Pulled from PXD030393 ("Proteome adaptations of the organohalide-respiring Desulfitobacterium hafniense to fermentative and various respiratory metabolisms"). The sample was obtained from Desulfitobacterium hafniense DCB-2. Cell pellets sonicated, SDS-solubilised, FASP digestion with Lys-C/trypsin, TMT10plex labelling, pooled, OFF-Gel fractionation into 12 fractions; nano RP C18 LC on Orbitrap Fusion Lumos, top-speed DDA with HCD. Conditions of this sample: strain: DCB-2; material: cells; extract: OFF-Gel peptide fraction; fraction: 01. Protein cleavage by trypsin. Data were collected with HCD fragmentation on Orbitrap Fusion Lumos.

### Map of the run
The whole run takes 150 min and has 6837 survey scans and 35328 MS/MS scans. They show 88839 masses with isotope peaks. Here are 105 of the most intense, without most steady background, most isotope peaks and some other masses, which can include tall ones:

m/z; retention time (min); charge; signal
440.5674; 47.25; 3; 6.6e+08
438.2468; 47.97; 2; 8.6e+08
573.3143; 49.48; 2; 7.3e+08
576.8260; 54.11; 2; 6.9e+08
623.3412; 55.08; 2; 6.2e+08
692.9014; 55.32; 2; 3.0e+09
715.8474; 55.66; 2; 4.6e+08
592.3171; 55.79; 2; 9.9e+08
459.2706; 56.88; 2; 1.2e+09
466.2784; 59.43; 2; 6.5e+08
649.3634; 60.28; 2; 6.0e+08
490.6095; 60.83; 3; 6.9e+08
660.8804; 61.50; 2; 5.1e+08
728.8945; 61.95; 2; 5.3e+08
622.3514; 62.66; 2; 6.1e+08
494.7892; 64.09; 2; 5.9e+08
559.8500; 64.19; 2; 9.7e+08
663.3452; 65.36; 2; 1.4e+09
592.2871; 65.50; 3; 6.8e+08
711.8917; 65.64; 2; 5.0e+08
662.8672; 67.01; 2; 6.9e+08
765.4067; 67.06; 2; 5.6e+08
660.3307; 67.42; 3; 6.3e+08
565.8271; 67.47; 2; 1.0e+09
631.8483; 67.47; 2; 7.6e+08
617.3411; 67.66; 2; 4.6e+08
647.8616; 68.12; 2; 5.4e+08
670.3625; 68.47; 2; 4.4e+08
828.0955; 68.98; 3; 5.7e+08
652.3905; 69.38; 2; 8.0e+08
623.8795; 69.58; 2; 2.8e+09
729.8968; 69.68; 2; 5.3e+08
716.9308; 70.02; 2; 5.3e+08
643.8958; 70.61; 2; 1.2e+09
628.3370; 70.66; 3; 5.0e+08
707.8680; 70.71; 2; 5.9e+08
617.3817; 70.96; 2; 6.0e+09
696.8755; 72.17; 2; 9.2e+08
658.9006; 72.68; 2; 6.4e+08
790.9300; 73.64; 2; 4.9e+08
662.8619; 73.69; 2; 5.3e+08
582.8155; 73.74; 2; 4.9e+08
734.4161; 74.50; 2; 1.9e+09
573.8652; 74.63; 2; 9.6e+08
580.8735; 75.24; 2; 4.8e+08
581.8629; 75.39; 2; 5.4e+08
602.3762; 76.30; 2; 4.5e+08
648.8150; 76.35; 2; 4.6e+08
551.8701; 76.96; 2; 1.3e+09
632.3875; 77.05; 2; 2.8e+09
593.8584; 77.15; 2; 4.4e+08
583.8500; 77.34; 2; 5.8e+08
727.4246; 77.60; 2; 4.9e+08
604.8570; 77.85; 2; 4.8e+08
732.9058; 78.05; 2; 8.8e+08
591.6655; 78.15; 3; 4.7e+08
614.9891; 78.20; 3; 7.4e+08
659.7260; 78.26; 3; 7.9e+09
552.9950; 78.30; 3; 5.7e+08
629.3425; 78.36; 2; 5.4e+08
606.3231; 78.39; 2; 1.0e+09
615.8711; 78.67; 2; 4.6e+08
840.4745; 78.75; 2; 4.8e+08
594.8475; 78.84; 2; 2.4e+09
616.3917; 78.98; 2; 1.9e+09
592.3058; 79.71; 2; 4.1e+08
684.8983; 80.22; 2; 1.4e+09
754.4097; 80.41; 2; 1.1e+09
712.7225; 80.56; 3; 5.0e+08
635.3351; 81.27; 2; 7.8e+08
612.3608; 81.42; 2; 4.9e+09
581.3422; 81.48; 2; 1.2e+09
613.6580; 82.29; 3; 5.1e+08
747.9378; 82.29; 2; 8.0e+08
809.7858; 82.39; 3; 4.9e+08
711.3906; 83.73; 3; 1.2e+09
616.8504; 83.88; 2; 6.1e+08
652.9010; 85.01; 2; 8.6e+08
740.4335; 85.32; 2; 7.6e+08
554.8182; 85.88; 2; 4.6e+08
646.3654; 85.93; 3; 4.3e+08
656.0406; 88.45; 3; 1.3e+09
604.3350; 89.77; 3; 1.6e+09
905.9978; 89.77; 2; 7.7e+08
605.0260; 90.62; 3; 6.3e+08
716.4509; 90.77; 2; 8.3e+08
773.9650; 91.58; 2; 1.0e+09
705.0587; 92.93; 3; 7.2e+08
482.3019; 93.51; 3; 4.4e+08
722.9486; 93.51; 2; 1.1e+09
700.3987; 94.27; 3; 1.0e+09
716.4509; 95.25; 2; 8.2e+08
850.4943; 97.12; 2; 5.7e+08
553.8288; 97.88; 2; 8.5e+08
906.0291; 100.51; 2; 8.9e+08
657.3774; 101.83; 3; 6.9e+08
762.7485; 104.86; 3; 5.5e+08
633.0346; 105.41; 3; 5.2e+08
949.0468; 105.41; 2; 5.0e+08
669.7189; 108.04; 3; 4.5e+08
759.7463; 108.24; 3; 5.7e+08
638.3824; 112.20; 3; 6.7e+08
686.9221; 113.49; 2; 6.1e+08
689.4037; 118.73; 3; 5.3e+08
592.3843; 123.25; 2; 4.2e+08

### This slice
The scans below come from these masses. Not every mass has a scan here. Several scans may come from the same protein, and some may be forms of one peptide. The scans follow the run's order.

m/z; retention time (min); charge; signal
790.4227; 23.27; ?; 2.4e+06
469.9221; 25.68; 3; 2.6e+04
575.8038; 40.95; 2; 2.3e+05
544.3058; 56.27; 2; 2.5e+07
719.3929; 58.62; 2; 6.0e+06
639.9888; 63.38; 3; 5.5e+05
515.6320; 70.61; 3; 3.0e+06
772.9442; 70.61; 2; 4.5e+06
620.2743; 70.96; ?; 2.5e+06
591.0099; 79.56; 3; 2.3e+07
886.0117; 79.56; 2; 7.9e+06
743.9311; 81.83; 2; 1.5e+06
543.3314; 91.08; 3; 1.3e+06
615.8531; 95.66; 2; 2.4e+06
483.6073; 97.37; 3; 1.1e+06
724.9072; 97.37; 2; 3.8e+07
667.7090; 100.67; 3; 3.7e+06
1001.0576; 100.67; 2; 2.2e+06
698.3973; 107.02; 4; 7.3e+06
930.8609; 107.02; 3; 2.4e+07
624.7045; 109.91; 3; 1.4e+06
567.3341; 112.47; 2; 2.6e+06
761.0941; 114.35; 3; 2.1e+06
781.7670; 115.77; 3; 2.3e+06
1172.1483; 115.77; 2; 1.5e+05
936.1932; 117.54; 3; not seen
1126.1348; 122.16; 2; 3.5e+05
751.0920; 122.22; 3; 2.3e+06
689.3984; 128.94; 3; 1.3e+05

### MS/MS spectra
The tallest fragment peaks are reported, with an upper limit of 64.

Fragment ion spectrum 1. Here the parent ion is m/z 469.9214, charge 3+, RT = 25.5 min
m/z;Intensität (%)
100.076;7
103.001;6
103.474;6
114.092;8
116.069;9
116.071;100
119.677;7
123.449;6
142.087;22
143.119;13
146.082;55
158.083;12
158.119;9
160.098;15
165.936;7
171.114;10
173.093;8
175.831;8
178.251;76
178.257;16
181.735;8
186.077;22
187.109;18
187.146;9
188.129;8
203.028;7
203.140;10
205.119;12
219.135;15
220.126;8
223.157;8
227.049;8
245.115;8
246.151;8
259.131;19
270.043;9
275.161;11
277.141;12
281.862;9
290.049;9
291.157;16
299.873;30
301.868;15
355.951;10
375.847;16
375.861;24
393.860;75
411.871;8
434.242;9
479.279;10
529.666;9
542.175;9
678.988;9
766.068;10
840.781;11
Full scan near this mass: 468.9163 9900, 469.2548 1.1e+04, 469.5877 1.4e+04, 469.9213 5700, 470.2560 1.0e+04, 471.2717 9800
ID: unassigned

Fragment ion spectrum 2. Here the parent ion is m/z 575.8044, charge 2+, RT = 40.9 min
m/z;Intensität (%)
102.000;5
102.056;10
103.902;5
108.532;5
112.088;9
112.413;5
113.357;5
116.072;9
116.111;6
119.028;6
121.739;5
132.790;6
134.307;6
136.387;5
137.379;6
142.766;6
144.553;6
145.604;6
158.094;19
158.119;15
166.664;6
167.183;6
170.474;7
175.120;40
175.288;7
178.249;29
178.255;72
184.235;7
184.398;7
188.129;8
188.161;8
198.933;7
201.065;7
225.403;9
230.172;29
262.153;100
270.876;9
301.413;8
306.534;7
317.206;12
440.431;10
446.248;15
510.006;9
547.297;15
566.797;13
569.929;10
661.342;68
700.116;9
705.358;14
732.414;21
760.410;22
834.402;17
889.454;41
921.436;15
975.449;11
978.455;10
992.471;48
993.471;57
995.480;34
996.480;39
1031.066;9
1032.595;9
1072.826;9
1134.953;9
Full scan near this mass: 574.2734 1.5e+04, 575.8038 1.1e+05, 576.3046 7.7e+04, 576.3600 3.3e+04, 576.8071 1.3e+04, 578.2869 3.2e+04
ID: [+229.1629]-SETNVESR
Match confidence: 99%
Source protein: ATPase (Dhaf_0055, B8FY19)
Interpreted peaks:
* 175.120 = y1 +R
* 262.153 = y2 +S
* 705.358 = y6
* 834.402 = y7 +E
* 317.206 = b1 +[+229.1629]-S
* 446.248 = b2 +E
* 547.297 = b3 +T
* 661.342 = b4 +N
* 760.410 = b5 +V
* 889.454 = b6 +E
* 158.094 = y1-NH3
* 732.414 = a5
* 566.797 = precursor-H2O++
* 102.056 = immonium E
* 112.088 = immonium R-NH3
* 230.172 = tag ion

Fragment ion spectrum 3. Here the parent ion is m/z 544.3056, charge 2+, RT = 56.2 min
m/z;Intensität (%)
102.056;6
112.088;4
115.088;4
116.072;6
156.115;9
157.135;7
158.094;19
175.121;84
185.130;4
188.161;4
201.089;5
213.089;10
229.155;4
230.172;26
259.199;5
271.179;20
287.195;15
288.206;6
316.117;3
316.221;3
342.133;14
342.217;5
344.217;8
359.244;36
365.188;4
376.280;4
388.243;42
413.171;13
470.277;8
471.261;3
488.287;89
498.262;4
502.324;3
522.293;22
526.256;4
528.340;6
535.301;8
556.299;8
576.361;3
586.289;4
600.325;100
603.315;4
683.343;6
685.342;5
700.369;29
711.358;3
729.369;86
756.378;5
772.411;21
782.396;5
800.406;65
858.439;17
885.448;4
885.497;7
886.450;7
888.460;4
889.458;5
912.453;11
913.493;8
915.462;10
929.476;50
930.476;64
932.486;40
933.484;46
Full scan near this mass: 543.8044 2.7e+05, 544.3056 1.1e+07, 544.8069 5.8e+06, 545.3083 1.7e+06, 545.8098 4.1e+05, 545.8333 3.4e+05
ID: [+229.1629]-GTPDEALR
Match confidence: 99%
Source protein: S-adenosyl-L-methionine-dependent methyltransferase (Dhaf_1131, B8FZW7)
Interpreted peaks:
* 175.121 = y1 +R
* 288.206 = y2 +L
* 359.244 = y3 +A
* 488.287 = y4 +E
* 603.315 = y5 +D
* 700.369 = y6 +P
* 287.195 = b1 +[+229.1629]-G
* 388.243 = b2 +T
* 600.325 = b4 +PD
* 729.369 = b5 +E
* 800.406 = b6 +A
* 913.493 = b7 +L
* 158.094 = y1-NH3
* 271.179 = y2-NH3
* 342.217 = y3-NH3
* 470.277 = y4-H2O
* 471.261 = y4-NH3
* 586.289 = y5-NH3
* 683.343 = y6-NH3
* 711.358 = b5-H2O
* 782.396 = b6-H2O
* 259.199 = a1
* 772.411 = a6
* 885.497 = a7
* 535.301 = precursor-H2O++
* 157.135 = int(AL-CO)
* 185.130 = int(AL)
* 201.089 = int(EA)
* 213.089 = int(PD)
* 316.117 = int(DEA)
* 342.133 = int(PDE)
* 413.171 = int(PDEA)
* 526.256 = int(PDEAL)
* 102.056 = immonium E
* 112.088 = immonium R-NH3
* 230.172 = tag ion

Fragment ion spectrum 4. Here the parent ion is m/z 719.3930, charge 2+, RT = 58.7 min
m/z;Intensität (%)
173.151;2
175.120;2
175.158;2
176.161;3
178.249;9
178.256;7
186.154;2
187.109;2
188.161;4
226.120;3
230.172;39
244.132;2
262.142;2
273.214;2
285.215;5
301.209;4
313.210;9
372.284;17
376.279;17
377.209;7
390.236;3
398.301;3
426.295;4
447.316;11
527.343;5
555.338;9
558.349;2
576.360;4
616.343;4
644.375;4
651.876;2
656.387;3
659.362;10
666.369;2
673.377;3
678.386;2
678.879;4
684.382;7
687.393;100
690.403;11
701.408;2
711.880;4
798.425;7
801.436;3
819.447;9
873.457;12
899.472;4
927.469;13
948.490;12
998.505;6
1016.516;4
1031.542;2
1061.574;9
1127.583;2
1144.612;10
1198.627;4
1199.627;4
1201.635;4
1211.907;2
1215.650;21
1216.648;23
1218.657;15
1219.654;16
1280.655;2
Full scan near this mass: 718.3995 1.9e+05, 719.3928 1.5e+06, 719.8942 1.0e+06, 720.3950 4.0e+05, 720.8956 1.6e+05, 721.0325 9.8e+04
ID: [+229.1629]-M[+15.9949]IEENEAK[+229.1629]
Match confidence: 99%
Source protein: Transcriptional regulator, MerR family (Dhaf_1083, B8FZR9)
Interpreted peaks:
* 376.279 = y1 +K[+229.1629]
* 447.316 = y2 +A
* 576.360 = y3 +E
* 690.403 = y4 +N
* 819.447 = y5 +E
* 948.490 = y6 +E
* 1061.574 = y7 +I
* 377.209 = b1 +[+229.1629]-M[+15.9949]
* 558.349 = y3-H2O
* 673.377 = y4-NH3
* 801.436 = y5-H2O
* 426.295 = b2-CH4SO
* 555.338 = b3-CH4SO
* 684.382 = b4-CH4SO
* 798.425 = b5-CH4SO
* 927.469 = b6-CH4SO
* 998.505 = b7-CH4SO
* 687.393 = precursor-CH4SO++
* 230.172 = tag ion

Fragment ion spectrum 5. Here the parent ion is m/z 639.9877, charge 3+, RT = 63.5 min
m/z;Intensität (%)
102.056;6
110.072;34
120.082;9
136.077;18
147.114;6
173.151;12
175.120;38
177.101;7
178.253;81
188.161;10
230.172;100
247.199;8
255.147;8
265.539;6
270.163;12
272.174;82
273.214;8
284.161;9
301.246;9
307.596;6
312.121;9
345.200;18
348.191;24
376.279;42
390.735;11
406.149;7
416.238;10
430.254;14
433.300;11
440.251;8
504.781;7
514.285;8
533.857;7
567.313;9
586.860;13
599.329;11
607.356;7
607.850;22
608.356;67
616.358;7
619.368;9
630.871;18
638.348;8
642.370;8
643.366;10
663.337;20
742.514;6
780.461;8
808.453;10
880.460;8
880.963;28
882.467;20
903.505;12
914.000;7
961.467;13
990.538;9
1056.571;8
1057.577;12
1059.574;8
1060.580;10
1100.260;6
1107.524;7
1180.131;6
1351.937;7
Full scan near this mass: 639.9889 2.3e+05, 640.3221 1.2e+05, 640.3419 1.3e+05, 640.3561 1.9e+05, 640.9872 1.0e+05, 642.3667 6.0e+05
ID: [+229.1629]-EAHAGLAQM[+15.9949]YVDDPR
Match confidence: 99%
Source protein: Transcriptional regulator, MerR family (Dhaf_1083, B8FZR9)
Interpreted peaks:
* 175.120 = y1 +R
* 272.174 = y2 +P
* 430.254 = b2 +[+229.1629]-EA
* 567.313 = b3 +H
* 284.161 = b3++
* 638.348 = b4 +A
* 348.191 = b5++ +G
* 808.453 = b6 +L
* 440.251 = b7++ +A
* 255.147 = y2-NH3
* 990.538 = b8-NH3
* 780.461 = a6
* 102.056 = immonium E
* 110.072 = immonium H
* 136.077 = immonium Y
* 230.172 = tag ion

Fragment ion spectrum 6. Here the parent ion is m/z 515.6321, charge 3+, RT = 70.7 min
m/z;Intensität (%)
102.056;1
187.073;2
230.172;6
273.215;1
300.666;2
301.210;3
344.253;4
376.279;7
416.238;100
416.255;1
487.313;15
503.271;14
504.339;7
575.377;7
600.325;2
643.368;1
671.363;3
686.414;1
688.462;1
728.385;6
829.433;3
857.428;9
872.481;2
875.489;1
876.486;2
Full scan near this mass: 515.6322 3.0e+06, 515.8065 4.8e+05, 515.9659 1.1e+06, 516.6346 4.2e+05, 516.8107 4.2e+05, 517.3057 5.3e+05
ID: [+229.1629]-TGDPAGELAQK[+229.1629]
Match confidence: 99%
Source protein: Transcriptional regulator, MerR family (Dhaf_1083, B8FZR9)
Interpreted peaks:
* 376.279 = y1 +K[+229.1629]
* 504.339 = y2 +Q
* 575.377 = y3 +A
* 688.462 = y4 +L
* 503.271 = b3 +[+229.1629]-TGD
* 600.325 = b4 +P
* 671.363 = b5 +A
* 728.385 = b6 +G
* 857.428 = b7 +E
* 487.313 = y2-NH3
* 643.368 = a5
* 829.433 = a7
* 102.056 = immonium E
* 230.172 = tag ion

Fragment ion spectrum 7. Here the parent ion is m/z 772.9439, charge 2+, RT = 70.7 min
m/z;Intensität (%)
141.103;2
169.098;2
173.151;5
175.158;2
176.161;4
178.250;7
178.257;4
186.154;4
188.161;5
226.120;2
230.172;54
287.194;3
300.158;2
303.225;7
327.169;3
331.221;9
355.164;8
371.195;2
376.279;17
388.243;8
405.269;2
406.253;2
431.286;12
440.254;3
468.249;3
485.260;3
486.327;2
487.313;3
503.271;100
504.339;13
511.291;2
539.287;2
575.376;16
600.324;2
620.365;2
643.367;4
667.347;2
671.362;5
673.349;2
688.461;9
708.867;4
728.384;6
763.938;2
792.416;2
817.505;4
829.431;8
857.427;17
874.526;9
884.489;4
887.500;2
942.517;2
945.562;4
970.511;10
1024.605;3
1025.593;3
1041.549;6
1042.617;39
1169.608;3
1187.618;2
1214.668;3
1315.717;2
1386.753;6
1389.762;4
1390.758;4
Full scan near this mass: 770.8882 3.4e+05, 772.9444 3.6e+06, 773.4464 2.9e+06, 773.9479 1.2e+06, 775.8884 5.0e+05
The same neutral mass as scan 6, in a different charge state and at about the same time. Recurring here: that scan's b4, b5, b6, b7, y1, y2, y3 and y4.
ID: [+229.1629]-TGDPAGELAQK[+229.1629]
Match confidence: 99%
Source protein: Transcriptional regulator, MerR family (Dhaf_1083, B8FZR9)
Interpreted peaks:
* 376.279 = y1 +K[+229.1629]
* 504.339 = y2 +Q
* 575.376 = y3 +A
* 688.461 = y4 +L
* 817.505 = y5 +E
* 874.526 = y6 +G
* 945.562 = y7 +A
* 1042.617 = y8 +P
* 1214.668 = y10 +GD
* 331.221 = b1 +[+229.1629]-T
* 388.243 = b2 +G
* 503.271 = b3 +D
* 600.324 = b4 +P
* 671.362 = b5 +A
* 728.384 = b6 +G
* 857.427 = b7 +E
* 970.511 = b8 +L
* 1041.549 = b9 +A
* 1169.608 = b10 +Q
* 486.327 = y2-H2O
* 487.313 = y2-NH3
* 1024.605 = y8-H2O
* 1025.593 = y8-NH3
* 485.260 = b3-H2O
* 303.225 = a1
* 643.367 = a5
* 829.431 = a7
* 942.517 = a8
* 763.938 = precursor-H2O++
* 141.103 = int(PA-CO)
* 169.098 = int(PA)
* 226.120 = int(PAG)
* 300.158 = int(GEL)
* 355.164 = int(PAGE)
* 371.195 = int(AGEL)
* 468.249 = int(PAGEL)
* 539.287 = int(PAGELA)
* 230.172 = tag ion

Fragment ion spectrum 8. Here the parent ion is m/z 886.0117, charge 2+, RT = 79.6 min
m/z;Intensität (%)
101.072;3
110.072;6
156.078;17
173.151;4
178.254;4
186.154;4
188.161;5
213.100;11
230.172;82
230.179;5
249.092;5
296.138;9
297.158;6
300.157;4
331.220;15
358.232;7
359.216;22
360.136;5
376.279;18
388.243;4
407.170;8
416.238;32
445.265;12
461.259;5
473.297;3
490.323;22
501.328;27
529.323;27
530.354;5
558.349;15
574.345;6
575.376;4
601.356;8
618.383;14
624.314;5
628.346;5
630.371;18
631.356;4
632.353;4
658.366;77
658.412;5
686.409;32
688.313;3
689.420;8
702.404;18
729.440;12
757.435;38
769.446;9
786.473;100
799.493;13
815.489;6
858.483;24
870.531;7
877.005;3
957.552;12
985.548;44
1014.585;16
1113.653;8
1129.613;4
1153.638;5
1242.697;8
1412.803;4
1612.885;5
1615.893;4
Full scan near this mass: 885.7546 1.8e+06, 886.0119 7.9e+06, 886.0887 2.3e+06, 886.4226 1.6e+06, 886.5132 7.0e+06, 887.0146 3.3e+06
ID: [+229.1629]-EGIEVEVPAQNK[+229.1629]
Match confidence: 99%
Source protein: Large ribosomal subunit protein uL6 (rplF, B8G1Y1)
Interpreted peaks:
* 376.279 = y1 +K[+229.1629]
* 490.323 = y2 +N
* 618.383 = y3 +Q
* 689.420 = y4 +A
* 786.473 = y5 +P
* 1014.585 = y7 +EV
* 1113.653 = y8 +V
* 1242.697 = y9 +E
* 1412.803 = y11 +GI
* 359.216 = b1 +[+229.1629]-E
* 416.238 = b2 +G
* 529.323 = b3 +I
* 658.366 = b4 +E
* 757.435 = b5 +V
* 985.548 = b7 +EV
* 1153.638 = b9 +PA
* 473.297 = y2-NH3
* 601.356 = y3-NH3
* 769.446 = y5-NH3
* 331.220 = a1
* 388.243 = a2
* 501.328 = a3
* 630.371 = a4
* 729.440 = a5
* 957.552 = a7
* 877.005 = precursor-H2O++
* 297.158 = int(PAQ)
* 300.157 = int(GIE)
* 101.072 = immonium Q
* 230.172 = tag ion

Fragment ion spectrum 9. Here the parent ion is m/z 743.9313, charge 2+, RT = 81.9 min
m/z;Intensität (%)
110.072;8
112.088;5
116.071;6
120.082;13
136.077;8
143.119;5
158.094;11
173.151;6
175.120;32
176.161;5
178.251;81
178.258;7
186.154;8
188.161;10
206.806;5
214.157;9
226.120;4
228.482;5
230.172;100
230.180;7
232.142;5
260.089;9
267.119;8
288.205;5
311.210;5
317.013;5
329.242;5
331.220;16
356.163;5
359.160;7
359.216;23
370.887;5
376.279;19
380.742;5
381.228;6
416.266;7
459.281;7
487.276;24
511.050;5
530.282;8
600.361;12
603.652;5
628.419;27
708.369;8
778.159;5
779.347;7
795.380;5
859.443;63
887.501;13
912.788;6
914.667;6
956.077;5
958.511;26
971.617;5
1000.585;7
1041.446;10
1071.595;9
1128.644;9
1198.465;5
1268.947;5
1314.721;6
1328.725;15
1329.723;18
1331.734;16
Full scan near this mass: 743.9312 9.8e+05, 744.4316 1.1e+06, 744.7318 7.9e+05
ID: [+229.1629]-EQISGDVIQIR
Match confidence: 99%
Source protein: Daunorubicin resistance ABC transporter ATPase subunit (Dhaf_1957, B8FR82)
Interpreted peaks:
* 175.120 = y1 +R
* 288.205 = y2 +I
* 416.266 = y3 +Q
* 628.419 = y5 +VI
* 887.501 = y8 +SGD
* 1000.585 = y9 +I
* 1128.644 = y10 +Q
* 359.216 = b1 +[+229.1629]-E
* 487.276 = b2 +Q
* 600.361 = b3 +I
* 859.443 = b6 +SGD
* 958.511 = b7 +V
* 1071.595 = b8 +I
* 158.094 = y1-NH3
* 331.220 = a1
* 459.281 = a2
* 260.089 = int(SGD)
* 359.160 = int(SGDV)
* 112.088 = immonium R-NH3
* 230.172 = tag ion

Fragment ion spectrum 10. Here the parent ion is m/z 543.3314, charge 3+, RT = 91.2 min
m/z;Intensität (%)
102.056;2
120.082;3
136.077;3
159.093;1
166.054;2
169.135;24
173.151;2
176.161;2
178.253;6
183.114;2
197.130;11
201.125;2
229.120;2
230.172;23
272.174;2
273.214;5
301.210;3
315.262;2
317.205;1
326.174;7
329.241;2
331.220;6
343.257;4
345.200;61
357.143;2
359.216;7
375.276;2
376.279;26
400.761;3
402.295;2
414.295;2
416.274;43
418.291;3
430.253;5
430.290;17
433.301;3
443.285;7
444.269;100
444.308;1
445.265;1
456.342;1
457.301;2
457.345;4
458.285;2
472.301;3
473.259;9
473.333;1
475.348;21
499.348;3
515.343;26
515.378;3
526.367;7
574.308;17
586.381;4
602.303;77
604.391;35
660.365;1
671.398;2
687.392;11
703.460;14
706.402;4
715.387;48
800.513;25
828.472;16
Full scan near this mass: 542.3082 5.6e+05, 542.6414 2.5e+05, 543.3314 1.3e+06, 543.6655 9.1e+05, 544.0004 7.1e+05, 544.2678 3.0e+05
ID: [+229.1629]-ENEIIPVEVK[+229.1629]
Match confidence: 99%
Source protein: ATPase (Dhaf_0055, B8FY19)
Interpreted peaks:
* 376.279 = y1 +K[+229.1629]
* 475.348 = y2 +V
* 604.391 = y3 +E
* 703.460 = y4 +V
* 800.513 = y5 +P
* 400.761 = y5++
* 457.301 = y6++ +I
* 359.216 = b1 +[+229.1629]-E
* 473.259 = b2 +N
* 602.303 = b3 +E
* 715.387 = b4 +I
* 828.472 = b5 +I
* 586.381 = y3-H2O
* 331.220 = a1
* 445.265 = a2
* 574.308 = a3
* 687.392 = a4
* 169.135 = int(PV-CO)
* 197.130 = int(PV)
* 201.125 = int(VE-CO)
* 229.120 = int(VE)
* 326.174 = int(PVE)
* 102.056 = immonium E
* 230.172 = tag ion

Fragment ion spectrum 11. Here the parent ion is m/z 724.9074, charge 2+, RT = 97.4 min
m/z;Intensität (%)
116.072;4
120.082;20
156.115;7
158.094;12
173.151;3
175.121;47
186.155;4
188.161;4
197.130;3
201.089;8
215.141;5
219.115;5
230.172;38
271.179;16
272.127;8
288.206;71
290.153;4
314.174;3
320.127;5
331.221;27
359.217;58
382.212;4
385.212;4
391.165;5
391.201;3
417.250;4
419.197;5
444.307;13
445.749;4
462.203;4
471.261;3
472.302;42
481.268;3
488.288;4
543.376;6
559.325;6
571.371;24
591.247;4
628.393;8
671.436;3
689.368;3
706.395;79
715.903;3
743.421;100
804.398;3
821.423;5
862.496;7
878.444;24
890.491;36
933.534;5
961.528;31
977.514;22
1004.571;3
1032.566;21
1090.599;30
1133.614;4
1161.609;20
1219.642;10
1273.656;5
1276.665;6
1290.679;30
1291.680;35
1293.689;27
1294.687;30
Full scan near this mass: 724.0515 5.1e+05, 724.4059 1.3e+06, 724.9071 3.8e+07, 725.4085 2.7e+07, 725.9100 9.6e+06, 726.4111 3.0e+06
ID: [+229.1629]-ELVGDFAAEIR
Match confidence: 99%
Source protein: Large ribosomal subunit protein uL6 (rplF, B8G1Y1)
Interpreted peaks:
* 175.121 = y1 +R
* 288.206 = y2 +I
* 417.250 = y3 +E
* 488.288 = y4 +A
* 559.325 = y5 +A
* 706.395 = y6 +F
* 821.423 = y7 +D
* 878.444 = y8 +G
* 977.514 = y9 +V
* 1090.599 = y10 +L
* 359.217 = b1 +[+229.1629]-E
* 472.302 = b2 +L
* 571.371 = b3 +V
* 628.393 = b4 +G
* 743.421 = b5 +D
* 890.491 = b6 +F
* 961.528 = b7 +A
* 1032.566 = b8 +A
* 1161.609 = b9 +E
* 158.094 = y1-NH3
* 271.179 = y2-NH3
* 471.261 = y4-NH3
* 689.368 = y6-NH3
* 804.398 = y7-NH3
* 331.221 = a1
* 444.307 = a2
* 543.376 = a3
* 862.496 = a6
* 933.534 = a7
* 1004.571 = a8
* 1133.614 = a9
* 715.903 = precursor-H2O++
* 201.089 = int(AE)
* 219.115 = int(FA)
* 272.127 = int(VGD)
* 290.153 = int(FAA)
* 314.174 = int(AEI)
* 320.127 = int(GDF)
* 385.212 = int(LVGD)
* 391.165 = int(GDFA)
* 419.197 = int(VGDF)
* 120.082 = immonium F
* 230.172 = tag ion

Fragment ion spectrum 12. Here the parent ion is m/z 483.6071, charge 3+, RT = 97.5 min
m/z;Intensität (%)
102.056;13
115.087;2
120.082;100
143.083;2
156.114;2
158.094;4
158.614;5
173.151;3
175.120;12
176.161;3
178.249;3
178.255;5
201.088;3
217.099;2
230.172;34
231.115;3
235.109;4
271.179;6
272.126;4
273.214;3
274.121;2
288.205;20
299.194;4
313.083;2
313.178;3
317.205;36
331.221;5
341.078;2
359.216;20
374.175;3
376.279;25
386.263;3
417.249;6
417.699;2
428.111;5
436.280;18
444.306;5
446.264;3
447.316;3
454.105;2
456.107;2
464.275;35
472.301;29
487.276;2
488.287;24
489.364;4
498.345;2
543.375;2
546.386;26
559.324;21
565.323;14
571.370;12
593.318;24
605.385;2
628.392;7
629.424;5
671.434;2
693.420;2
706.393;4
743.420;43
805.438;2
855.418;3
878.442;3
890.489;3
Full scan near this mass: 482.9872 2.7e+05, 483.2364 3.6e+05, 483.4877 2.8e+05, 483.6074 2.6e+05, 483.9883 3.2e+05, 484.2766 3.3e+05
Same neutral mass as scan 11, in a different charge state and at about the same time. Recurring here: that scan's b6, y1, y2, y3, y4, y5, y6 and y8.
ID: [+229.1629]-ELVGDFAAEIR
Match confidence: 99%
Source protein: Large ribosomal subunit protein uL6 (rplF, B8G1Y1)
Interpreted peaks:
* 175.120 = y1 +R
* 288.205 = y2 +I
* 417.249 = y3 +E
* 488.287 = y4 +A
* 559.324 = y5 +A
* 706.393 = y6 +F
* 878.442 = y8 +GD
* 359.216 = b1 +[+229.1629]-E
* 472.301 = b2 +L
* 571.370 = b3 +V
* 628.392 = b4 +G
* 743.420 = b5 +D
* 890.489 = b6 +F
* 158.094 = y1-NH3
* 271.179 = y2-NH3
* 331.221 = a1
* 444.306 = a2
* 543.375 = a3
* 115.087 = int(AA-CO)
* 143.083 = int(AA)
* 201.088 = int(AE)
* 272.126 = int(VGD)
* 102.056 = immonium E
* 120.082 = immonium F
* 230.172 = tag ion

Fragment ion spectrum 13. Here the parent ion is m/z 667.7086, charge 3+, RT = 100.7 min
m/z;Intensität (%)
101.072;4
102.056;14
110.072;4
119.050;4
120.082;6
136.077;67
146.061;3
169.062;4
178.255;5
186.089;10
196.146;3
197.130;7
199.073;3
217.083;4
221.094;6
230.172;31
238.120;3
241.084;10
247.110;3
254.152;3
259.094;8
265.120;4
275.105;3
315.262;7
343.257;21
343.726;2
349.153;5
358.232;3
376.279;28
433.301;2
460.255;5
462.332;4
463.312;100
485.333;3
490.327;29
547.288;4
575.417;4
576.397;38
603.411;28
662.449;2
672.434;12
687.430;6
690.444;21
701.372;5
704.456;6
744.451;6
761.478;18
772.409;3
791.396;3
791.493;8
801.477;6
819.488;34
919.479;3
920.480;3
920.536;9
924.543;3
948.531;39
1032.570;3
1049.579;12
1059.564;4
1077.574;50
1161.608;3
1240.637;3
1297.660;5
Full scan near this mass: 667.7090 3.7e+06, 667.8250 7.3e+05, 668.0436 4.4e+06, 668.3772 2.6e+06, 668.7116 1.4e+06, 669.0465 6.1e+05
ID: [+229.1629]-LFLSEEEYGQISK[+229.1629]
Match confidence: 99%
Source protein: S-adenosyl-L-methionine-dependent methyltransferase (Dhaf_1131, B8FZW7)
Interpreted peaks:
* 376.279 = y1 +K[+229.1629]
* 463.312 = y2 +S
* 576.397 = y3 +I
* 704.456 = y4 +Q
* 761.478 = y5 +G
* 924.543 = y6 +Y
* 343.257 = b1 +[+229.1629]-L
* 490.327 = b2 +F
* 603.411 = b3 +L
* 690.444 = b4 +S
* 819.488 = b5 +E
* 948.531 = b6 +E
* 1077.574 = b7 +E
* 1240.637 = b8 +Y
* 1297.660 = b9 +G
* 687.430 = y4-NH3
* 343.726 = y4-H2O++
* 744.451 = y5-NH3
* 672.434 = b4-H2O
* 801.477 = b5-H2O
* 1059.564 = b7-H2O
* 315.262 = a1
* 462.332 = a2
* 575.417 = a3
* 662.449 = a4
* 791.493 = a5
* 920.536 = a6
* 1049.579 = a7
* 186.089 = int(GQ)
* 199.073 = int(SE-H2O)
* 217.083 = int(SE)
* 221.094 = int(YG)
* 241.084 = int(EE-H2O)
* 259.094 = int(EE)
* 349.153 = int(YGQ)
* 101.072 = immonium Q
* 102.056 = immonium E
* 120.082 = immonium F
* 136.077 = immonium Y
* 230.172 = tag ion

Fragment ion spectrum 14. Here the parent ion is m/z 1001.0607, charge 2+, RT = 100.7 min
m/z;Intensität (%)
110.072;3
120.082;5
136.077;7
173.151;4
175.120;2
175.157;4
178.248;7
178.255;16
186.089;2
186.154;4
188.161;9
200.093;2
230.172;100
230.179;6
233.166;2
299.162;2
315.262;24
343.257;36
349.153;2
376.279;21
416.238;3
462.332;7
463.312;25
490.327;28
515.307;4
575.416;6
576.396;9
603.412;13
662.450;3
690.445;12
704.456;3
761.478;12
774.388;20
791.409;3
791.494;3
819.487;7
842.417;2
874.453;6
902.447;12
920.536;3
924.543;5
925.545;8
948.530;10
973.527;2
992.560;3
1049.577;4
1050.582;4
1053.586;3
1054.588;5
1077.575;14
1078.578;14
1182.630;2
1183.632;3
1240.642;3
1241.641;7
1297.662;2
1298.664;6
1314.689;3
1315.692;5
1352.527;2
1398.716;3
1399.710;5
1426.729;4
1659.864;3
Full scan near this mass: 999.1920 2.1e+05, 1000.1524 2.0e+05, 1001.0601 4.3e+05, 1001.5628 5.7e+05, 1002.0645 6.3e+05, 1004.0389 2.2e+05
Same neutral mass as scan 13, in a different charge state and at about the same time. Recurring here: scan 13's b8, b9, y1, y2, y3, y4, y5 and y6.
ID: [+229.1629]-LFLSEEEYGQISK[+229.1629]
Match confidence: 99%
Source protein: S-adenosyl-L-methionine-dependent methyltransferase (Dhaf_1131, B8FZW7)
Interpreted peaks:
* 376.279 = y1 +K[+229.1629]
* 463.312 = y2 +S
* 576.396 = y3 +I
* 704.456 = y4 +Q
* 761.478 = y5 +G
* 924.543 = y6 +Y
* 1053.586 = y7 +E
* 1182.630 = y8 +E
* 1398.716 = y10 +SE
* 343.257 = b1 +[+229.1629]-L
* 490.327 = b2 +F
* 603.412 = b3 +L
* 690.445 = b4 +S
* 819.487 = b5 +E
* 948.530 = b6 +E
* 1077.575 = b7 +E
* 1240.642 = b8 +Y
* 1297.662 = b9 +G
* 315.262 = a1
* 462.332 = a2
* 575.416 = a3
* 662.450 = a4
* 791.494 = a5
* 920.536 = a6
* 1049.577 = a7
* 186.089 = int(GQ)
* 349.153 = int(YGQ)
* 120.082 = immonium F
* 136.077 = immonium Y
* 230.172 = tag ion
* 1050.582 = a7 iso1
* 1078.578 = b7 iso1
* 1399.710 = y10 iso1

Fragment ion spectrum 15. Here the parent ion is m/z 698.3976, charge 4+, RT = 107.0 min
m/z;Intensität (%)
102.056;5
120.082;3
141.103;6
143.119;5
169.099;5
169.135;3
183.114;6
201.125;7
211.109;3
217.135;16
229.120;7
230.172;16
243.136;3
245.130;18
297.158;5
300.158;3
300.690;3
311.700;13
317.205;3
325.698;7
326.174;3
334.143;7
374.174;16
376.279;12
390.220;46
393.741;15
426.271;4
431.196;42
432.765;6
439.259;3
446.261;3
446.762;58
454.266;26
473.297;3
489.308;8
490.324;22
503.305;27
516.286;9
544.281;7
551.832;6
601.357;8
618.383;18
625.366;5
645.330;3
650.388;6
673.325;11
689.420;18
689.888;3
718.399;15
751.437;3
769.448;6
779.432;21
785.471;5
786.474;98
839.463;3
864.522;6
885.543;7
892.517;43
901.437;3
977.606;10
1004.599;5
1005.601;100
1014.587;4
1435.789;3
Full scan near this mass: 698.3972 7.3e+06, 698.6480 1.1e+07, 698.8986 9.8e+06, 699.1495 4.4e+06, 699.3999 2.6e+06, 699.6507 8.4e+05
Against scan 8, the neutral mass is about 1019.55 Da heavier. Shared peaks include scan 8's y1, y2, y3, y4, y5 and y7. Moved by the same mass: that scan's b2 to 1435.789 (b11 here).
ID: [+229.1629]-SHPVELIPFEGIEVEVPAQNK[+229.1629]
Match confidence: 99%
Source protein: Large ribosomal subunit protein uL6 (rplF, B8G1Y1)
Interpreted peaks:
* 376.279 = y1 +K[+229.1629]
* 490.324 = y2 +N
* 618.383 = y3 +Q
* 689.420 = y4 +A
* 786.474 = y5 +P
* 393.741 = y5++
* 885.543 = y6 +V
* 1014.587 = y7 +E
* 317.205 = b1 +[+229.1629]-S
* 454.266 = b2 +H
* 650.388 = b4 +PV
* 325.698 = b4++
* 779.432 = b5 +E
* 390.220 = b5++
* 892.517 = b6 +L
* 446.762 = b6++
* 1005.601 = b7 +I
* 503.305 = b7++
* 551.832 = b8++ +P
* 625.366 = b9++ +F
* 689.888 = b10++ +E
* 1435.789 = b11 +G
* 718.399 = b11++
* 839.463 = b13++ +IE
* 473.297 = y2-NH3
* 601.357 = y3-NH3
* 769.448 = y5-NH3
* 426.271 = a2
* 751.437 = a5
* 864.522 = a6
* 977.606 = a7
* 141.103 = int(PA-CO)
* 169.099 = int(PA)
* 201.125 = int(VE-CO)
* 211.109 = int(VE-H2O)
* 217.135 = int(PF-CO)
* 229.120 = int(VE)
* 243.136 = int(EL)
* 245.130 = int(PF)
* 297.158 = int(PAQ)
* 300.158 = int(EGI)
* 326.174 = int(PVE)
* 334.143 = int(FEG)
* 374.174 = int(PFE)
* 431.196 = int(PFEG)
* 439.259 = int(PVEL)
* 544.281 = int(PFEGI)
* 673.325 = int(PFEGIE)
* 102.056 = immonium E
* 120.082 = immonium F
* 230.172 = tag ion

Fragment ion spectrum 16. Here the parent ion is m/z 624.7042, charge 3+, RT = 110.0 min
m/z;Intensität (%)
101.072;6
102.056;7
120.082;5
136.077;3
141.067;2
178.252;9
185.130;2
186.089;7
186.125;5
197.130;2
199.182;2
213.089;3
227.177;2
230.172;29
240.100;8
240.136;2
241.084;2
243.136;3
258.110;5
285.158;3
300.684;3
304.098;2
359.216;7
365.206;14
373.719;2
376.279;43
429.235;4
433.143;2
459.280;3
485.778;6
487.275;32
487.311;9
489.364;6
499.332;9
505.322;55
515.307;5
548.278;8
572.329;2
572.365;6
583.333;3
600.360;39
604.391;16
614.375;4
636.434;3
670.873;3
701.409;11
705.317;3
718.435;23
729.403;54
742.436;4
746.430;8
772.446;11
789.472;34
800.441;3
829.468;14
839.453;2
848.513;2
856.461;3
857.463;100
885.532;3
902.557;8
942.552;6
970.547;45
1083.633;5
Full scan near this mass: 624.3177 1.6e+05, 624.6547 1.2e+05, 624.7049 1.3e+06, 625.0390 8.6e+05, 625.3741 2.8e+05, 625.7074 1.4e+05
ID: [+229.1629]-EQLEQLIANVEK[+229.1629]
Match confidence: 99%
Source protein: Transcriptional regulator, MerR family (Dhaf_1083, B8FZR9)
Interpreted peaks:
* 376.279 = y1 +K[+229.1629]
* 505.322 = y2 +E
* 604.391 = y3 +V
* 718.435 = y4 +N
* 789.472 = y5 +A
* 902.557 = y6 +I
* 359.216 = b1 +[+229.1629]-E
* 487.275 = b2 +Q
* 600.360 = b3 +L
* 729.403 = b4 +E
* 857.463 = b5 +Q
* 970.547 = b6 +L
* 1083.633 = b7 +I
* 487.311 = y2-H2O
* 701.409 = y4-NH3
* 772.446 = y5-NH3
* 885.532 = y6-NH3
* 583.333 = b3-NH3
* 839.453 = b5-H2O
* 459.280 = a2
* 572.365 = a3
* 829.468 = a5
* 942.552 = a6
* 185.130 = int(IA)
* 186.089 = int(AN)
* 199.182 = int(LI-CO)
* 227.177 = int(LI)
* 240.100 = int(EQ-H2O)
* 243.136 = int(LE)
* 258.110 = int(EQ)
* 285.158 = int(ANV)
* 101.072 = immonium Q
* 102.056 = immonium E
* 230.172 = tag ion

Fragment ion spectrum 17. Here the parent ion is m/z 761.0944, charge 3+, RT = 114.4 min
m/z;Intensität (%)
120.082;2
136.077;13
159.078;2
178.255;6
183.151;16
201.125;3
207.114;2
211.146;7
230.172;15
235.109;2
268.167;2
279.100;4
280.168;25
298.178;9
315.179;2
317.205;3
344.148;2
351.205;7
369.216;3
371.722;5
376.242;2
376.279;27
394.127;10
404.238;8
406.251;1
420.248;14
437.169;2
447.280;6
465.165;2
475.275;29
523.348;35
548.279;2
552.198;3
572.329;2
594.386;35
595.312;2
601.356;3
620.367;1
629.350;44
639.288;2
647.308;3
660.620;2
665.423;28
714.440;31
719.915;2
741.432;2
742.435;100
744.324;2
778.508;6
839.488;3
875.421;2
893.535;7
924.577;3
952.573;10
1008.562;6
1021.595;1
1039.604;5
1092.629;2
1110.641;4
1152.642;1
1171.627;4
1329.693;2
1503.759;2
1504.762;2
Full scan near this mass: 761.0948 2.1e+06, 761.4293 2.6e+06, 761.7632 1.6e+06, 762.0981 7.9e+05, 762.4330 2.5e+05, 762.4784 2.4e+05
ID: [+229.1629]-SSAPGLPISAYDDLAAFK[+229.1629]
Match confidence: 99%
Source protein: ATPase (Dhaf_0055, B8FY19)
Interpreted peaks:
* 376.279 = y1 +K[+229.1629]
* 523.348 = y2 +F
* 594.386 = y3 +A
* 665.423 = y4 +A
* 778.508 = y5 +L
* 893.535 = y6 +D
* 1008.562 = y7 +D
* 1171.627 = y8 +Y
* 1329.693 = y10 +SA
* 317.205 = b1 +[+229.1629]-S
* 404.238 = b2 +S
* 475.275 = b3 +A
* 572.329 = b4 +P
* 629.350 = b5 +G
* 742.435 = b6 +L
* 839.488 = b7 +P
* 952.573 = b8 +I
* 1039.604 = b9 +S
* 1110.641 = b10 +A
* 1503.759 = b13 +YDD
* 1021.595 = b9-H2O
* 1092.629 = b10-H2O
* 376.242 = a2
* 447.280 = a3
* 601.356 = a5
* 714.440 = a6
* 924.577 = a8
* 159.078 = int(SA)
* 183.151 = int(LP-CO)
* 201.125 = int(IS)
* 207.114 = int(AY-CO)
* 211.146 = int(LP)
* 235.109 = int(AY)
* 268.167 = int(PGL)
* 279.100 = int(YD)
* 280.168 = int(PIS-H2O)
* 298.178 = int(PIS)
* 344.148 = int(DDL)
* 369.216 = int(PISA)
* 394.127 = int(YDD)
* 437.169 = int(SAYD)
* 465.165 = int(AYDD)
* 647.308 = int(PISAYD)
* 120.082 = immonium F
* 136.077 = immonium Y
* 230.172 = tag ion
* 1504.762 = b13 iso1

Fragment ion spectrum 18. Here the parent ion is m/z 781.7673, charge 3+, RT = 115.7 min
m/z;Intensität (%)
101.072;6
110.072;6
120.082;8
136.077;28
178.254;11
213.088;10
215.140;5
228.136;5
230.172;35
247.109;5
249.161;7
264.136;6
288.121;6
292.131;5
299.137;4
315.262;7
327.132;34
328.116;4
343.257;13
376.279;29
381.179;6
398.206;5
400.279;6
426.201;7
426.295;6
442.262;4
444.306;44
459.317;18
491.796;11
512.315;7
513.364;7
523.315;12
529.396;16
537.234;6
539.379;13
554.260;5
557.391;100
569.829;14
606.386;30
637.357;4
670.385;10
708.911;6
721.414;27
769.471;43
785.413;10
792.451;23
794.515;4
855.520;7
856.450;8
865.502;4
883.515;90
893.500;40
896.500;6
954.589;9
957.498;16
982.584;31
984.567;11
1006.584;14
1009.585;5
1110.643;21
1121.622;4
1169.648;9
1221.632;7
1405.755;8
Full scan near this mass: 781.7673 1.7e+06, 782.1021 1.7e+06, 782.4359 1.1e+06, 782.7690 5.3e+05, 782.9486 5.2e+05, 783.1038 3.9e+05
ID: [+229.1629]-LTIPDNVQYITADFM[+15.9949]K[+229.1629]
Match confidence: 99%
Source protein: S-adenosyl-L-methionine-dependent methyltransferase (Dhaf_1131, B8FZW7)
Interpreted peaks:
* 376.279 = y1 +K[+229.1629]
* 523.315 = y2 +M[+15.9949]
* 670.385 = y3 +F
* 785.413 = y4 +D
* 856.450 = y5 +A
* 957.498 = y6 +T
* 343.257 = b1 +[+229.1629]-L
* 444.306 = b2 +T
* 557.391 = b3 +I
* 769.471 = b5 +PD
* 883.515 = b6 +N
* 982.584 = b7 +V
* 1110.643 = b8 +Q
* 459.317 = y2-CH4SO
* 606.386 = y3-CH4SO
* 721.414 = y4-CH4SO
* 792.451 = y5-CH4SO
* 893.500 = y6-CH4SO
* 1006.584 = y7-CH4SO
* 1169.648 = y8-CH4SO
* 426.295 = b2-H2O
* 539.379 = b3-H2O
* 865.502 = b6-H2O
* 315.262 = a1
* 529.396 = a3
* 855.520 = a6
* 954.589 = a7
* 213.088 = int(PD)
* 215.140 = int(TI)
* 228.136 = int(VQ)
* 264.136 = int(QY-CO)
* 288.121 = int(TAD)
* 292.131 = int(QY)
* 327.132 = int(PDN)
* 426.201 = int(PDNV)
* 554.260 = int(PDNVQ)
* 101.072 = immonium Q
* 120.082 = immonium F
* 136.077 = immonium Y
* 230.172 = tag ion

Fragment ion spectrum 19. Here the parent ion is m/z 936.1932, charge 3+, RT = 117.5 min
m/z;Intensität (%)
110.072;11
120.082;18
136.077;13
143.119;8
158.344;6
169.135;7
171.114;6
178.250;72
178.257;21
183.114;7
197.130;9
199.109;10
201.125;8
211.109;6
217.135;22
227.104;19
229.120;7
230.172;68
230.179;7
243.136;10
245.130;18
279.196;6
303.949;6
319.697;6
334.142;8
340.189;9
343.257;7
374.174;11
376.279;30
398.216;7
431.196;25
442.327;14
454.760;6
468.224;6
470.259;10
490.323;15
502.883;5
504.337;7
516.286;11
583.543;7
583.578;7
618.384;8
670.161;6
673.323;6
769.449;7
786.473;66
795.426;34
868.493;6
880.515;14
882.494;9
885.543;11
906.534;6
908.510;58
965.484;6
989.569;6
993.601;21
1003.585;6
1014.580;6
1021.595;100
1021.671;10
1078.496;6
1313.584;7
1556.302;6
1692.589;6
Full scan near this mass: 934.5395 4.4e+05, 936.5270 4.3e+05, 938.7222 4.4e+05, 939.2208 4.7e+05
Compared with scan 15, the neutral mass is about 16.00 Da heavier. Recurring here: that scan's y1, y2, y3, y5, y6 and y7. Shifted by that mass, divided by the ion's charge: that scan's b2 to 470.259, b5 to 795.426, b5++ to 398.216, b6 to 908.510, b6++ to 454.760.
ID: [+229.1629]-SH[+15.9949]PVELIPFEGIEVEVPAQNK[+229.1629]
Match confidence: 70%
Source protein: Large ribosomal subunit protein uL6 (rplF, B8G1Y1), if the peptide is right
Interpreted peaks:
* 376.279 = y1 +K[+229.1629]
* 490.323 = y2 +N
* 618.384 = y3 +Q
* 786.473 = y5 +PA
* 885.543 = y6 +V
* 1014.580 = y7 +E
* 470.259 = b2 +[+229.1629]-SH[+15.9949]
* 795.426 = b5 +PVE
* 398.216 = b5++
* 908.510 = b6 +L
* 454.760 = b6++
* 1021.595 = b7 +I
* 769.449 = y5-NH3
* 1003.585 = b7-H2O
* 880.515 = a6
* 993.601 = a7
* 143.119 = int(GI-CO)
* 169.135 = int(PV-CO)
* 171.114 = int(GI)
* 197.130 = int(PV)
* 201.125 = int(VE-CO)
* 211.109 = int(VE-H2O)
* 217.135 = int(PF-CO)
* 229.120 = int(VE)
* 243.136 = int(EL)
* 245.130 = int(PF)
* 334.142 = int(FEG)
* 374.174 = int(PFE)
* 431.196 = int(PFEG)
* 673.323 = int(PFEGIE)
* 110.072 = immonium H
* 120.082 = immonium F
* 230.172 = tag ion

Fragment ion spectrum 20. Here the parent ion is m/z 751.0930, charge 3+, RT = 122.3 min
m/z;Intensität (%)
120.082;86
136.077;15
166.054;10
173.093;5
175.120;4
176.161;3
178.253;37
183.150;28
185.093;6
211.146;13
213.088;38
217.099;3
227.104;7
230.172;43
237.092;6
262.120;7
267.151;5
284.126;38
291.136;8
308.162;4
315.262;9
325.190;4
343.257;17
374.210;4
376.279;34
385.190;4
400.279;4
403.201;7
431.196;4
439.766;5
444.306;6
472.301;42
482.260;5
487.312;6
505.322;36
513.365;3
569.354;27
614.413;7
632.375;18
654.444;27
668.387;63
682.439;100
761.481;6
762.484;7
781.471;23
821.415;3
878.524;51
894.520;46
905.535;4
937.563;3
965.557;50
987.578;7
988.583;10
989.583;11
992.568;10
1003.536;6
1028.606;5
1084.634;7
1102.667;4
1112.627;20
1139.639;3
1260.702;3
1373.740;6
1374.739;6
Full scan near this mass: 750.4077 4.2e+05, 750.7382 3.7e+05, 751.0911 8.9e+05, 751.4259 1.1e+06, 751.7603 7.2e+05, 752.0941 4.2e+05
ID: [+229.1629]-IEPIPDAFFNPLYEK[+229.1629]
Match confidence: 99%
Source protein: ATPase (Dhaf_0055, B8FY19)
Interpreted peaks:
* 376.279 = y1 +K[+229.1629]
* 505.322 = y2 +E
* 668.387 = y3 +Y
* 781.471 = y4 +L
* 878.524 = y5 +P
* 439.766 = y5++
* 992.568 = y6 +N
* 1139.639 = y7 +F
* 343.257 = b1 +[+229.1629]-I
* 472.301 = b2 +E
* 569.354 = b3 +P
* 682.439 = b4 +I
* 894.520 = b6 +PD
* 965.557 = b7 +A
* 1112.627 = b8 +F
* 1373.740 = b10 +FN
* 487.312 = y2-H2O
* 761.481 = b5-H2O
* 315.262 = a1
* 444.306 = a2
* 654.444 = a4
* 937.563 = a7
* 1084.634 = a8
* 183.150 = int(PI-CO)
* 185.093 = int(PD-CO)
* 211.146 = int(PI)
* 213.088 = int(PD)
* 227.104 = int(EP)
* 262.120 = int(FN)
* 284.126 = int(PDA)
* 325.190 = int(NPL)
* 374.210 = int(PLY)
* 431.196 = int(PDAF)
* 120.082 = immonium F
* 136.077 = immonium Y
* 230.172 = tag ion
* 1374.739 = b10 iso1

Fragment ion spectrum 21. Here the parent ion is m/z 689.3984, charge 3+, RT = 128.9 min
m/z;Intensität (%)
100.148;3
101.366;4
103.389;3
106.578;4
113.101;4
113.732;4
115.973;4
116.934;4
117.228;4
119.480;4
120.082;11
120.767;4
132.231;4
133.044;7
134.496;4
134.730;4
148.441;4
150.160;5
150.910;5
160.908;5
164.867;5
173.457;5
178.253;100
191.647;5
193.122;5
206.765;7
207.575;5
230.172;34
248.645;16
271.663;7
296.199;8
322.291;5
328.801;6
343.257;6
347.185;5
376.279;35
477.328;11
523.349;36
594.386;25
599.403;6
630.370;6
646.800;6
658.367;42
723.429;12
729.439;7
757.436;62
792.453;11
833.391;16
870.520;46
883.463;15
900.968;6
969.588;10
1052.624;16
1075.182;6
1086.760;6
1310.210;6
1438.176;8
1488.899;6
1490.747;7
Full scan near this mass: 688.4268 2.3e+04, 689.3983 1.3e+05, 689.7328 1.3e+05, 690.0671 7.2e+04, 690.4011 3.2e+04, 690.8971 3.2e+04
ID: [+229.1629]-LGEEVLVTLC[+57.0215]EAFK[+229.1629]
Match confidence: 99%
Source protein: Transcriptional regulator, MerR family (Dhaf_1083, B8FZR9)
Interpreted peaks:
* 376.279 = y1 +K[+229.1629]
* 523.349 = y2 +F
* 594.386 = y3 +A
* 723.429 = y4 +E
* 883.463 = y5 +C[+57.0215]
* 343.257 = b1 +[+229.1629]-L
* 658.367 = b4 +GEE
* 757.436 = b5 +V
* 870.520 = b6 +L
* 969.588 = b7 +V
* 1052.624 = b8-H2O
* 630.370 = a4
* 729.439 = a5
* 120.082 = immonium F
* 133.044 = immonium C(cam)
* 230.172 = tag ion

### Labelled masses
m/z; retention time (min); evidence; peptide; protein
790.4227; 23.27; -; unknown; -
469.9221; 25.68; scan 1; unknown; -
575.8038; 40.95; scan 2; [+229.1629]-SETNVESR; ATPase (B8FY19)
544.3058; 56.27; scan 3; [+229.1629]-GTPDEALR; S-adenosyl-L-methionine-dependent methyltransferase (B8FZW7)
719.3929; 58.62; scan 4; [+229.1629]-M[+15.9949]IEENEAK[+229.1629]; Transcriptional regulator, MerR family (B8FZR9)
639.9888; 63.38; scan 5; [+229.1629]-EAHAGLAQM[+15.9949]YVDDPR; Transcriptional regulator, MerR family (B8FZR9)
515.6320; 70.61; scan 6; [+229.1629]-TGDPAGELAQK[+229.1629]; Transcriptional regulator, MerR family (B8FZR9)
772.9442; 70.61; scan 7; [+229.1629]-TGDPAGELAQK[+229.1629]; Transcriptional regulator, MerR family (B8FZR9)
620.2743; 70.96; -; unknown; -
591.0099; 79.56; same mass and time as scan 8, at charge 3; [+229.1629]-EGIEVEVPAQNK[+229.1629]; rplF
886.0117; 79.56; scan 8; [+229.1629]-EGIEVEVPAQNK[+229.1629]; rplF
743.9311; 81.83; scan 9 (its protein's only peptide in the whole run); [+229.1629]-EQISGDVIQIR; Daunorubicin resistance ABC transporter ATPase subunit (B8FR82) (rests on one peptide)
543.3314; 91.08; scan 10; [+229.1629]-ENEIIPVEVK[+229.1629]; ATPase (B8FY19)
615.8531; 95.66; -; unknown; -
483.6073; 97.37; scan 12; [+229.1629]-ELVGDFAAEIR; rplF
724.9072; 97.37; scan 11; [+229.1629]-ELVGDFAAEIR; rplF
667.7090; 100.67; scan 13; [+229.1629]-LFLSEEEYGQISK[+229.1629]; S-adenosyl-L-methionine-dependent methyltransferase (B8FZW7)
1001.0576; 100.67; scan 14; [+229.1629]-LFLSEEEYGQISK[+229.1629]; S-adenosyl-L-methionine-dependent methyltransferase (B8FZW7)
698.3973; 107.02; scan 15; [+229.1629]-SHPVELIPFEGIEVEVPAQNK[+229.1629]; rplF
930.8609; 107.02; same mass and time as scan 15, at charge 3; [+229.1629]-SHPVELIPFEGIEVEVPAQNK[+229.1629]; rplF
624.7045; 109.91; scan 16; [+229.1629]-EQLEQLIANVEK[+229.1629]; Transcriptional regulator, MerR family (B8FZR9)
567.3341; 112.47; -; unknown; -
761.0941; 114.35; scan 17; [+229.1629]-SSAPGLPISAYDDLAAFK[+229.1629]; ATPase (B8FY19)
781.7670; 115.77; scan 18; [+229.1629]-LTIPDNVQYITADFM[+15.9949]K[+229.1629]; S-adenosyl-L-methionine-dependent methyltransferase (B8FZW7)
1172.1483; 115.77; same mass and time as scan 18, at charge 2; [+229.1629]-LTIPDNVQYITADFM[+15.9949]K[+229.1629]; S-adenosyl-L-methionine-dependent methyltransferase (B8FZW7)
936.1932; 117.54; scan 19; [+229.1629]-SH[+15.9949]PVELIPFEGIEVEVPAQNK[+229.1629] (uncertain); rplF, if the peptide is right
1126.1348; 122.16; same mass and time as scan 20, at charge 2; [+229.1629]-IEPIPDAFFNPLYEK[+229.1629]; ATPase (B8FY19)
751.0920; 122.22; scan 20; [+229.1629]-IEPIPDAFFNPLYEK[+229.1629]; ATPase (B8FY19)
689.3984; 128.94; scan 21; [+229.1629]-LGEEVLVTLC[+57.0215]EAFK[+229.1629]; Transcriptional regulator, MerR family (B8FZR9)

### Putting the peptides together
- Scans 2, 10, 17 and 20: 4 peptides of ATPase (Dhaf_0055, B8FY19). These scans cover residues 173-187, 291-308 and 378-395 of its 450 residues.
- Scans 3, 13, 14 and 18: 3 peptides of S-adenosyl-L-methionine-dependent methyltransferase (Dhaf_1131, B8FZW7). These scans cover residues 34-46, 61-68 and 145-160 of its 304 residues.
- Scans 4, 5, 6, 7, 16 and 21: 5 peptides of Transcriptional regulator, MerR family (Dhaf_1083, B8FZR9). These scans cover residues 92-103, 127-134, 169-193 and 212-226 of its 254 residues.
- Scans 8, 11, 12 and 15: 3 peptides of Large ribosomal subunit protein uL6 (rplF, B8G1Y1). These scans cover residues 110-130 and 139-149 of its 184 residues. Scan 19 may belong here too.